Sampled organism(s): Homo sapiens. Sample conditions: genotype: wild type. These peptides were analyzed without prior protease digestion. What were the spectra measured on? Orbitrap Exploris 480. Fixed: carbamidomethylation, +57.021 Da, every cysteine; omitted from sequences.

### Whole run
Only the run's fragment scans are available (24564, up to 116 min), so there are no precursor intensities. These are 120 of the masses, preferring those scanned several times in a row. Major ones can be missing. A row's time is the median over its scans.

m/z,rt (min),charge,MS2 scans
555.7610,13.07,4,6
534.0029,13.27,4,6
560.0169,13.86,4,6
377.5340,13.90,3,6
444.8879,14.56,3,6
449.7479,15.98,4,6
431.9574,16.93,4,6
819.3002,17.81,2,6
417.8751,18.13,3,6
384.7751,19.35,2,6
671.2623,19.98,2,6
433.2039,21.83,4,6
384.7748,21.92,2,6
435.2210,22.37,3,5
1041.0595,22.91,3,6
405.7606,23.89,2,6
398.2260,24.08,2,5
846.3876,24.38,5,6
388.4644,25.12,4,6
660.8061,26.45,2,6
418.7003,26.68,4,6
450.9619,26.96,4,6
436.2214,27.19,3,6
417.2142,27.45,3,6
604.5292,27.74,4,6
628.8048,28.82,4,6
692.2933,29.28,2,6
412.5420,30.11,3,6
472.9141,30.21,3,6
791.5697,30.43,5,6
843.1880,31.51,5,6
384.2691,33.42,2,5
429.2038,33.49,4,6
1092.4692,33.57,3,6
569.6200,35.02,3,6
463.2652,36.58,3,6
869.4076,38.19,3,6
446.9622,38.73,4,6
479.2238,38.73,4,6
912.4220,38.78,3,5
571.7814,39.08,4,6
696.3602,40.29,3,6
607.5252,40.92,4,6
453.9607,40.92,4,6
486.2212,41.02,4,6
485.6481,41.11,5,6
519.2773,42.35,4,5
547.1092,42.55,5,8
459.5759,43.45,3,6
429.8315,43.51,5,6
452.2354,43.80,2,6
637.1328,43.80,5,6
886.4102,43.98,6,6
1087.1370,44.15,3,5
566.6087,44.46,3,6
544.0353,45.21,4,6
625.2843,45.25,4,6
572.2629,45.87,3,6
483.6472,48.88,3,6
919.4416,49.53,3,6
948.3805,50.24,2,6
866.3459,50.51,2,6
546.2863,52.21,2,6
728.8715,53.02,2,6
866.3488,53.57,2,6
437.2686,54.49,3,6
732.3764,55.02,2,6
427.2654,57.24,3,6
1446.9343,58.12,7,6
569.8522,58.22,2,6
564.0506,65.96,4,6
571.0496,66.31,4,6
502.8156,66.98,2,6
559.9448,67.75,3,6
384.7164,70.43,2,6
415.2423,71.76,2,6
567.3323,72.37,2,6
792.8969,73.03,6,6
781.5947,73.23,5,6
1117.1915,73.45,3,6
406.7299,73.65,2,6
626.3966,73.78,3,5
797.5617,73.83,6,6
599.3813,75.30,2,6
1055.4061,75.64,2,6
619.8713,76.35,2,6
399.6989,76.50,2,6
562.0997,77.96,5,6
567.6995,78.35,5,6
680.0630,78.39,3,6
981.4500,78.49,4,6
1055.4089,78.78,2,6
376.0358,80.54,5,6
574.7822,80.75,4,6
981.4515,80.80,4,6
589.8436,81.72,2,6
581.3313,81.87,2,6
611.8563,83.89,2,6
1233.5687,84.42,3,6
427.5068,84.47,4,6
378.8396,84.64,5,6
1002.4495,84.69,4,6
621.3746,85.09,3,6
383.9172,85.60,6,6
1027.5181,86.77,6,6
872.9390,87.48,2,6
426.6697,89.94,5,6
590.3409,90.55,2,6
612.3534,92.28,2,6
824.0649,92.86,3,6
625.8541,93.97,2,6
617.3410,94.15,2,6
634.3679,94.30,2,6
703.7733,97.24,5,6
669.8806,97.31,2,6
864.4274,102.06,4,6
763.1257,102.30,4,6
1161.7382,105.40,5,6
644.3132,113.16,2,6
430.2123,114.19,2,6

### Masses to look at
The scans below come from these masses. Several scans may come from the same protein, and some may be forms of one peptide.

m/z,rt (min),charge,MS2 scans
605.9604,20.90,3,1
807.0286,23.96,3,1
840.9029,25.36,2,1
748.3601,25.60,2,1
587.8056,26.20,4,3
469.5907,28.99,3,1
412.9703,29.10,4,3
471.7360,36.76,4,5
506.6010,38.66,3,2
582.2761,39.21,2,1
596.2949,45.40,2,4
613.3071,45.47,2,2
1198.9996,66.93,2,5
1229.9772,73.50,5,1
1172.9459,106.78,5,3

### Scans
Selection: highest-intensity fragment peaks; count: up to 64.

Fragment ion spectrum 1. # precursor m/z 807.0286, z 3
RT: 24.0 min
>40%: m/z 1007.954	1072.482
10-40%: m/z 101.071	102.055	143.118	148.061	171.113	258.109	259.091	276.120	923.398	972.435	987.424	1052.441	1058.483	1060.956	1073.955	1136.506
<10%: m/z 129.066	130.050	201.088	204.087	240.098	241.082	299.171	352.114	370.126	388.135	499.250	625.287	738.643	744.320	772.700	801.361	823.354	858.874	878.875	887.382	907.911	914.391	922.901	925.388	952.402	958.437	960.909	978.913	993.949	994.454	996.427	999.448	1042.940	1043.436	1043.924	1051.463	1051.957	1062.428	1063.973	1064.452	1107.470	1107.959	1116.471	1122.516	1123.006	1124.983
Ranked matches:
- GLQEAAEERESAREEEEAEQE: high, 99%
Protein: Neurosecretory protein VGF (VGF, O15240)
Peak annotations: Imm-Q 101.071 | Imm-E 102.055 | y1-H2O 130.050 | a2 143.118 | y1 148.061 | b2 171.113 | EA internal 201.088 | y2-H2O 258.109 | y2-NH3 259.091 | y2 276.120 | b3 299.171 | y3-NH3 388.135 | b5 499.250 | b16²⁺ 907.911 | y15²⁺ 925.388 | y16-NH3²⁺ 952.402 | y16²⁺ 960.909 | b17²⁺ 972.435 | y17-H2O²⁺ 987.424 | y17²⁺ 996.427 | b18-NH3²⁺ 999.448 | b18²⁺ 1007.954 | y18-NH3²⁺ 1052.441 | y18²⁺ 1060.956 | b19²⁺ 1072.482 | y19-NH3²⁺ 1116.471 | y19²⁺ 1124.983 | b20²⁺ 1136.506

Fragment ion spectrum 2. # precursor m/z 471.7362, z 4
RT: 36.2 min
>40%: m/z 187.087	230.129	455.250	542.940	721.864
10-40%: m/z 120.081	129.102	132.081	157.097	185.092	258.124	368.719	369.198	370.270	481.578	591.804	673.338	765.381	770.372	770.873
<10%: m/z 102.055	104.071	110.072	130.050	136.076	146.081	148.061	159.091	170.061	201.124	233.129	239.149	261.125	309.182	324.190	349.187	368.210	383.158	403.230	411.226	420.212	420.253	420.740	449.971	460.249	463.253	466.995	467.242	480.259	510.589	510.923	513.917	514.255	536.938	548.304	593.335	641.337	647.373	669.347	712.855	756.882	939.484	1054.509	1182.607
Ranked matches:
- AWPSPYKDYEVKKEGS: high, 99%
Protein: Retinoic acid-induced protein 3 (GPRC5A, Q8NFJ5)
Peak annotations: Imm-E 102.055 | Imm-Y 136.076 | PS-CO internal 157.097 | Imm-W 159.091 | PS internal 185.092 | a2 230.129 | PY-CO internal 233.129 | b2 258.124 | PY internal 261.125 | y6²⁺ 324.190 | y4 420.212 | y12³⁺ 481.578 | y13³⁺ 510.589 | y13³⁺ 13C 510.923 | y14³⁺ 542.940 | y5 548.304 | y10²⁺ 591.804 | y6 647.373 | y11²⁺ 673.338 | y12-H2O²⁺ 712.855 | y12²⁺ 721.864 | y13²⁺ 765.381 | y8 939.484 | y9 1054.509 | y10 1182.607

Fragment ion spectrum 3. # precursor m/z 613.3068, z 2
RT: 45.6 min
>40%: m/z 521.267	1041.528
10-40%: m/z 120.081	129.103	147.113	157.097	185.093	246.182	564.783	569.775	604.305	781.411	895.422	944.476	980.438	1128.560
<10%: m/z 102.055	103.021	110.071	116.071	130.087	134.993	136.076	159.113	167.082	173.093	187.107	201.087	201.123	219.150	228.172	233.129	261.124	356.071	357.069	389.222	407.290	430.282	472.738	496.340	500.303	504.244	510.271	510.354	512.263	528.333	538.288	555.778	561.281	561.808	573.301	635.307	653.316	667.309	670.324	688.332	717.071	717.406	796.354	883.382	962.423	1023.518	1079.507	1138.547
Ranked matches:
- PSPYKDYEVK: high, 99%
Protein: Retinoic acid-induced protein 3 (GPRC5A, Q8NFJ5)
Peak annotations: Imm-E 102.055 | y1-H2O 129.103 | y1-NH3 130.087 | Imm-Y 136.076 | y1 147.113 | a2 157.097 | b2-H2O 167.082 | b2 185.093 | y2-H2O 228.172 | PY-CO internal 233.129 | y2 246.182 | PY internal 261.124 | PYK internal 389.222 | y7²⁺ 472.738 | PYKD internal 504.244 | y8-H2O²⁺ 512.263 | y8²⁺ 521.267 | y4 538.288 | y9-H2O²⁺ 555.778 | y9²⁺ 564.783 | b5 573.301 | prec-H2O²⁺ 604.305 | y5-H2O 635.307 | y5 653.316 | PYKDY internal 667.309 | b6-H2O 670.324 | b6 688.332 | y6 781.411 | PYKDYE internal 796.354 | y7 944.476 | b8-H2O 962.423 | b8 980.438 | y8-H2O 1023.518 | y8 1041.528 | b9 1079.507 | y9 1128.560

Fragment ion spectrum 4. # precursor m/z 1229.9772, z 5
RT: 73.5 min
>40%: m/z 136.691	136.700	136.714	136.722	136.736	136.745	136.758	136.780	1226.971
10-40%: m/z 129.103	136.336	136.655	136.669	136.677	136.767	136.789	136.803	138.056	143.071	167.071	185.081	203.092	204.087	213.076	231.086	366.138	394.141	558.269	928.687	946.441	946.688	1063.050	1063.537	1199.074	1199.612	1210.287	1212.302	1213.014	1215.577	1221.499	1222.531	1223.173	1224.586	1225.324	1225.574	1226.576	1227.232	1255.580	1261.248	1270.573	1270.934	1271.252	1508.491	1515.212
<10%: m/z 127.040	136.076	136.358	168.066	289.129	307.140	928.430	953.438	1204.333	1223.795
Ranked matches: no peptide assigned

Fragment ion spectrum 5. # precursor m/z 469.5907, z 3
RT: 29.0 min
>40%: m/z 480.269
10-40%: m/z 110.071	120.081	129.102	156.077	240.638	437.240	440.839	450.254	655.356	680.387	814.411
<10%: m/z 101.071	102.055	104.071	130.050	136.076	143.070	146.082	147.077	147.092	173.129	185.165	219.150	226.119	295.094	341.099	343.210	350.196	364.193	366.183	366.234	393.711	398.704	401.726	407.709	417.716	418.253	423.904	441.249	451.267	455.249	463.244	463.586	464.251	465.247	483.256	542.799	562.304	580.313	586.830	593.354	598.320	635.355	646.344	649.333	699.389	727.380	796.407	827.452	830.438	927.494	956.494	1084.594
Ranked matches:
- PPQKEFSIPRAH: high, 99%
Protein: Retinoic acid-induced protein 3 (GPRC5A, Q8NFJ5)
Peak annotations: Imm-Q 101.071 | Imm-E 102.055 | Imm-H 110.071 | Imm-F 120.081 | y1 156.077 | PQ internal 226.119 | y4²⁺ 240.638 | b6²⁺ 364.193 | b7-H2O²⁺ 398.704 | b7²⁺ 407.709 | y11³⁺ 437.240 | b4 451.267 | b8-H2O²⁺ 455.249 | y4-NH3 463.244 | prec-H2O³⁺ 463.586 | b8²⁺ 464.251 | y4 480.269 | PQKE internal 483.256 | y9²⁺ 542.799 | b5-H2O 562.304 | b5 580.313 | y5 593.354 | y10-NH3²⁺ 598.320 | y11²⁺ 655.356 | y6 680.387 | a6 699.389 | b6 727.380 | b7-H2O 796.407 | b7 814.411 | y7 827.452 | b8 927.494 | y8 956.494 | y9 1084.594

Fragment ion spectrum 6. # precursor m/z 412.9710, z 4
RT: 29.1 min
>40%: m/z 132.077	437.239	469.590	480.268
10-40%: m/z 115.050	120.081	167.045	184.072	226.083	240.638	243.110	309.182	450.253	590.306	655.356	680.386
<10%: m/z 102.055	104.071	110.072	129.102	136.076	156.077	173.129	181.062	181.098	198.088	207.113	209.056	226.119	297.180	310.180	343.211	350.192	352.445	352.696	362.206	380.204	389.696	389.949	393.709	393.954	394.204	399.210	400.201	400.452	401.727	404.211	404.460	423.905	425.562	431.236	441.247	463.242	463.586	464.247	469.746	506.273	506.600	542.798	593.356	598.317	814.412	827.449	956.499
Against scan 5, this peptide measures about 242.10 Da heavier. Recurring here: that scan's y4²⁺, y5, y6, y7, y8, y9²⁺, y11²⁺ and y11³⁺.
Ranked matches:
- NQPPQKEFSIPRAH: high, 99%
Protein: Retinoic acid-induced protein 3 (GPRC5A, Q8NFJ5)
Peak annotations: Imm-E 102.055 | Imm-H 110.072 | Imm-F 120.081 | y1 156.077 | b2-NH3 226.083 | QP internal 226.119 | y4²⁺ 240.638 | b2 243.110 | y5²⁺ 297.180 | y12⁴⁺ 352.445 | y12⁴⁺ 13C 352.696 | y9³⁺ 362.206 | y11³⁺ 437.239 | y4-NH3 463.242 | y12³⁺ 469.590 | y8-H2O²⁺ 469.746 | y4 480.268 | y9²⁺ 542.798 | y5 593.356 | y10-NH3²⁺ 598.317 | y11²⁺ 655.356 | y6 680.386 | y7 827.449 | y8 956.499

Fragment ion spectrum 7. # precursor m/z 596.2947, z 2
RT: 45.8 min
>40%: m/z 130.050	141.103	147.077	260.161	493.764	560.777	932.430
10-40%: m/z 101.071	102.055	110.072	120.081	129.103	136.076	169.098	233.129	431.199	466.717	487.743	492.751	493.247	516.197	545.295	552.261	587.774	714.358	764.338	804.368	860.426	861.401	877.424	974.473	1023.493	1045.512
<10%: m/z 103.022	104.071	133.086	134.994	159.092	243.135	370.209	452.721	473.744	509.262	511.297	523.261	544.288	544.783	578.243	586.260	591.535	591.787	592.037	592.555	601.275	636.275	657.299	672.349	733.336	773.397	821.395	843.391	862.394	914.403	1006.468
Ranked matches:
- APYSTHFQLQ: high, 99%
Protein: Retinoic acid-induced protein 3 (GPRC5A, Q8NFJ5)
Peak annotations: Imm-Q 101.071 | Imm-H 110.072 | Imm-F 120.081 | y1-NH3 130.050 | Imm-Y 136.076 | a2 141.103 | y1 147.077 | b2 169.098 | y2-NH3 243.135 | y2 260.161 | y3-H2O 370.209 | b8²⁺ 466.717 | b9²⁺ 523.261 | y9-NH3²⁺ 552.261 | y9²⁺ 560.777 | PYSTH internal 586.260 | b6 657.299 | y5 672.349 | PYSTHF internal 733.336 | y6 773.397 | b7 804.368 | y7 860.426 | b8 932.430 | y8-NH3 1006.468 | y8 1023.493 | b9 1045.512

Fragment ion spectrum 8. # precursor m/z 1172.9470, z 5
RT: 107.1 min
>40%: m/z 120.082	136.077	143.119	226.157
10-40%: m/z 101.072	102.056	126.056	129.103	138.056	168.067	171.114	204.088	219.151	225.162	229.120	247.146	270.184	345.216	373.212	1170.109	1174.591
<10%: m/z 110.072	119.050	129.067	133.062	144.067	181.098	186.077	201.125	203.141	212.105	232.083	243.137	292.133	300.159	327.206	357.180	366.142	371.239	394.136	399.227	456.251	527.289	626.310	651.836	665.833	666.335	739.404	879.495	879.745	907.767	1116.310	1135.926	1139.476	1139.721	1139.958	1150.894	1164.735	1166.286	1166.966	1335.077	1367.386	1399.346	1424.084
Ranked matches: no reliable match

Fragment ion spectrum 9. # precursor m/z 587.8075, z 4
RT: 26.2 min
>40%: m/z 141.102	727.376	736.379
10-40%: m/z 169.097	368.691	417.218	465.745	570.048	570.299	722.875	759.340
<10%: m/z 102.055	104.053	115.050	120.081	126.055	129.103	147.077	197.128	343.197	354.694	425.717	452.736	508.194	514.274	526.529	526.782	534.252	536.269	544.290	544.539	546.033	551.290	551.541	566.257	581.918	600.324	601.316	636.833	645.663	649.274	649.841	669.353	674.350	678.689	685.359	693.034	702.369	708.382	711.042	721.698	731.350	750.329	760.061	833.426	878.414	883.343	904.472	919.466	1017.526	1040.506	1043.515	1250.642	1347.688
Ranked matches:
- APPGRPEAQPPPLSSEHKEPVAG: medium, 80%
- APPGRPEQAPPPLSSEHKEPVAG: very low, 10%
Two adjacent residues could be the other way round.
Protein: Neurosecretory protein VGF (VGF, O15240), if the peptide is right
Peak annotations for the first candidate: Imm-E 102.055 | a2 141.102 | y2 147.077 | b2 169.097 | PV internal 197.128 | y4 343.197 | b9²⁺ 452.736 | y22⁴⁺ 570.048 | y22⁴⁺ 13C 570.299 | y13²⁺ 674.350 | y14²⁺ 722.875 | y21³⁺ 727.376 | b9 904.472 | y10 1040.506 | b20-NH3²⁺ 1043.515 | y12 1250.642 | y13 1347.688

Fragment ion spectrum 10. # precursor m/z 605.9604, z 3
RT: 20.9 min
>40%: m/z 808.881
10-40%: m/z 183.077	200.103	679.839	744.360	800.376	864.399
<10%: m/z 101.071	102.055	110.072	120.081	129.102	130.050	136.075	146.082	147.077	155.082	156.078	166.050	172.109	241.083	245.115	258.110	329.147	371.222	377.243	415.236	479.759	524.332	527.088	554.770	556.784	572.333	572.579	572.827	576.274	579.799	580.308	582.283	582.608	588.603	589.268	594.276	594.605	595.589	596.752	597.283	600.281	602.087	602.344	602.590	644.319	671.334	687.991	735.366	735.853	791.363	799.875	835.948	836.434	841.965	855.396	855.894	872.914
Ranked matches:
- AQEEAEAEERRLQEQ: high, 99%
Protein: Neurosecretory protein VGF (VGF, O15240)
Peak annotations: Imm-Q 101.071 | Imm-E 102.055 | y1-NH3 130.050 | y1 147.077 | a2 172.109 | b2-NH3 183.077 | b2 200.103 | y2-H2O 258.110 | b3 329.147 | y6²⁺ 415.236 | y7²⁺ 479.759 | y9²⁺ 579.799 | prec-NH3³⁺ 600.281 | y10²⁺ 644.319 | y11²⁺ 679.839 | y12-NH3²⁺ 735.853 | y12²⁺ 744.360 | y13-H2O²⁺ 799.875 | y13-H2O²⁺ 13C 800.376 | y13²⁺ 808.881 | y14-NH3²⁺ 864.399 | y14²⁺ 872.914

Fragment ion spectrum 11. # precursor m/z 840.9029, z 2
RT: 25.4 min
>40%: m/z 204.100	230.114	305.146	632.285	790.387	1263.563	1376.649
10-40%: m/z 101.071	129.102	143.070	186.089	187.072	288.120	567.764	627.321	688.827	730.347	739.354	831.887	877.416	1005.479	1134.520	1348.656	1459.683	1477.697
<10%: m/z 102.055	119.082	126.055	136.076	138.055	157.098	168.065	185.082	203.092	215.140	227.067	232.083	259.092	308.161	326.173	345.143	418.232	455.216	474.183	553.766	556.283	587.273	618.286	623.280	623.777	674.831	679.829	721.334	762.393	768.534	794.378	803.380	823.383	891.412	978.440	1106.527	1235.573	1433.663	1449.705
Ranked matches:
- GVENRAYSQEEITQG: high, 99%
Protein: Retinoic acid-induced protein 3 (GPRC5A, Q8NFJ5)
Peak annotations: Imm-Q 101.071 | Imm-E 102.055 | a2 129.102 | Imm-Y 136.076 | b2 157.098 | y2-H2O 186.089 | y2-NH3 187.072 | y2 204.100 | IT internal 215.140 | TQ internal 230.114 | EE internal 259.092 | y3-NH3 288.120 | y3 305.146 | SQE internal 345.143 | y4 418.232 | SQEE internal 474.183 | b5 556.283 | b10²⁺ 567.764 | b11-H2O²⁺ 623.280 | b11-NH3²⁺ 623.777 | b6 627.321 | b11²⁺ 632.285 | b12-H2O²⁺ 679.829 | b12²⁺ 688.827 | b13-H2O²⁺ 730.347 | b13²⁺ 739.354 | a7 762.393 | b7 790.387 | b14-H2O²⁺ 794.378 | b14²⁺ 803.380 | prec-H2O²⁺ 831.887 | b8 877.416 | y8 891.412 | b9 1005.479 | a10 1106.527 | b10 1134.520 | a11 1235.573 | b11 1263.563 | a12 1348.656 | b12 1376.649 | a13 1449.705 | b13-H2O 1459.683 | b13 1477.697

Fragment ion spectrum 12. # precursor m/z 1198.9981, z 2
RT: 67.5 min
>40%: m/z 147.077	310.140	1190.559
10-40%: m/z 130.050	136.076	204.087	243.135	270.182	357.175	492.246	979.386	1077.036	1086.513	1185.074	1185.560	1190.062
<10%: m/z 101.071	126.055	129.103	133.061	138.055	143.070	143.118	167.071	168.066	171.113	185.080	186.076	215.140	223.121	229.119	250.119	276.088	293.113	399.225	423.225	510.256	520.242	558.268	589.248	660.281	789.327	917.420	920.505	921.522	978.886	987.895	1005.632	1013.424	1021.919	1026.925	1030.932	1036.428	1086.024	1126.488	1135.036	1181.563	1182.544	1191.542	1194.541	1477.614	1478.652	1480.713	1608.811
Ranked matches: unidentified

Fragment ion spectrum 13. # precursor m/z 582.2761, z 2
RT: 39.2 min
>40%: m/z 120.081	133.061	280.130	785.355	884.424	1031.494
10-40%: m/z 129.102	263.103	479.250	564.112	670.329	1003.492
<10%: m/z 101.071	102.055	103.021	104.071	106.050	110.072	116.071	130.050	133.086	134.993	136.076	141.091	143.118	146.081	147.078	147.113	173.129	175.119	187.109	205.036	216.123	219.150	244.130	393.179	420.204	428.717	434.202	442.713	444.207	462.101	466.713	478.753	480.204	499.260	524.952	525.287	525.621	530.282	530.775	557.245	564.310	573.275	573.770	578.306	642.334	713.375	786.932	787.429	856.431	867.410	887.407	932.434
Ranked matches:
- GNDRNIDVFN: fairly high, 90%
Protein: Golgi membrane protein 1 (GOLM1, Q8NBJ4)
Peak annotations: Imm-F 120.081 | y1 133.061 | y2-NH3 263.103 | y2 280.130 | b7²⁺ 393.179 | b8-NH3²⁺ 434.202 | b8²⁺ 442.713 | DRNI internal 499.260 | b5 557.245 | prec-H2O²⁺ 573.275 | prec-NH3²⁺ 573.770 | a6 642.334 | b6 670.329 | b7 785.355 | a8 856.431 | b8 884.424 | a9 1003.492 | b9 1031.494

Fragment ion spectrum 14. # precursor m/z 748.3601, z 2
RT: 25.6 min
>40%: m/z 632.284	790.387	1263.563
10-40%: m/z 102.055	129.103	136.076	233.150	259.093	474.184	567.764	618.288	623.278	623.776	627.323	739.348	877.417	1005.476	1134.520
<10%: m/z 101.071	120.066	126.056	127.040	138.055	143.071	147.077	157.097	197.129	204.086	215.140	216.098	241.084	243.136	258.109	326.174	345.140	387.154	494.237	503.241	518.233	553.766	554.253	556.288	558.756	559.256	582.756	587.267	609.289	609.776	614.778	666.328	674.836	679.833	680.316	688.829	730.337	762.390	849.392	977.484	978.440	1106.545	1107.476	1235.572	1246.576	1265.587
Against scan 11, the neutral mass is about 185.09 Da lighter. The peaks in common include that scan's b7, b8, b9, b10, b10²⁺, b11, b11²⁺ and b12²⁺. Shifted by that mass: that scan's y3 to 120.066 (y1 here), y4 to 233.150 (y2 here).
Ranked matches:
- GVENRAYSQEEIT: high, 99%
Protein: Retinoic acid-induced protein 3 (GPRC5A, Q8NFJ5)
Peak annotations: Imm-Q 101.071 | y1-H2O 102.055 | y1 120.066 | a2 129.103 | Imm-Y 136.076 | b2 157.097 | y2-H2O 215.140 | SQ internal 216.098 | y2 233.150 | EE-H2O internal 241.084 | EI internal 243.136 | QE internal 258.109 | EE internal 259.093 | SQE internal 345.140 | QEE internal 387.154 | SQEE internal 474.184 | b9-H2O²⁺ 494.237 | b9²⁺ 503.241 | b5 556.288 | b10-H2O²⁺ 558.756 | b10-NH3²⁺ 559.256 | b10²⁺ 567.764 | b11-H2O²⁺ 623.278 | b11-NH3²⁺ 623.776 | b6 627.323 | b11²⁺ 632.284 | b12-NH3²⁺ 680.316 | b12²⁺ 688.829 | prec-H2O²⁺ 739.348 | a7 762.390 | b7 790.387 | b8 877.417 | a9 977.484 | b9 1005.476 | b10 1134.520 | a11 1235.572 | b11 1263.563

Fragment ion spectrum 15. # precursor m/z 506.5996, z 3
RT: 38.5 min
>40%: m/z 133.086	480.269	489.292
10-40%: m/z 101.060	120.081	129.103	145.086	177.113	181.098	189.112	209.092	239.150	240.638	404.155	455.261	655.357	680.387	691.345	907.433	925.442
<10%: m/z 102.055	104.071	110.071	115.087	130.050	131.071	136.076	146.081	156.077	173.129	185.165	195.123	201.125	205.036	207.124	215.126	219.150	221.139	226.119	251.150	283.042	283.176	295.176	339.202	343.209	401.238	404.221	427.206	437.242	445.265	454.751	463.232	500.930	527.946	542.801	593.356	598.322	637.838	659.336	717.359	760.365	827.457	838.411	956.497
Relative to scan 5, the neutral mass is about 111.03 Da heavier. Recurring here: that scan's y4²⁺, y5, y6, y7, y8, y9²⁺, y11²⁺ and y11³⁺. Shifted by that mass: that scan's b5 to 691.345 (b6 here), b6 to 838.411 (b7 here), b7 to 925.442 (b8 here).
Ranked matches:
- (pyro)-QPPQKEFSIPRAH: high, 99%
Protein: Retinoic acid-induced protein 3 (GPRC5A, Q8NFJ5)
Peak annotations: Imm-E 102.055 | Imm-H 110.071 | Imm-F 120.081 | y1 156.077 | a2 181.098 | b2 209.092 | y4²⁺ 240.638 | y11³⁺ 437.242 | y4 480.269 | prec-NH3³⁺ 500.930 | y9²⁺ 542.801 | y5 593.356 | y10-NH3²⁺ 598.322 | b11-NH3²⁺ 637.838 | y11²⁺ 655.357 | y6 680.387 | b6 691.345 | PQKEFS internal 717.359 | y7 827.457 | b7 838.411 | b8-H2O 907.433 | b8 925.442 | y8 956.497

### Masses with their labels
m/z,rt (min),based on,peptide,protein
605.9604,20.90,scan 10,AQEEAEAEERRLQEQ,VGF
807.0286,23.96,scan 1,GLQEAAEERESAREEEEAEQE,VGF
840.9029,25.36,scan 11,GVENRAYSQEEITQG,GPRC5A
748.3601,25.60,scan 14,GVENRAYSQEEIT,GPRC5A
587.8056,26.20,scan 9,APPGRPEAQPPPLSSEHKEPVAG (uncertain),"VGF, if the peptide is right"
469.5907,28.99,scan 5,PPQKEFSIPRAH,GPRC5A
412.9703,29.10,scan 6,NQPPQKEFSIPRAH,GPRC5A
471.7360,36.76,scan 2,AWPSPYKDYEVKKEGS,GPRC5A
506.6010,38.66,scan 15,(pyro)-QPPQKEFSIPRAH,GPRC5A
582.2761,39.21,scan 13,GNDRNIDVFN,GOLM1
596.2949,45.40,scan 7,APYSTHFQLQ,GPRC5A
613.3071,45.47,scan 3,PSPYKDYEVK,GPRC5A
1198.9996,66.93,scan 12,unknown,-
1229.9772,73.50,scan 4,unknown,-
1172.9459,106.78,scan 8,unknown,-

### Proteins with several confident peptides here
- Scans 1 and 10: 2 peptides of Neurosecretory protein VGF (VGF, O15240). These scans cover residues 350-370 and 586-600 of its 615 residues. Scan 9 may belong here too.
- Scans 2, 3, 5, 6, 7, 11, 14 and 15: 8 peptides of Retinoic acid-induced protein 3 (GPRC5A, Q8NFJ5). These scans cover residues 294-308 and 318-357 of its 357 residues.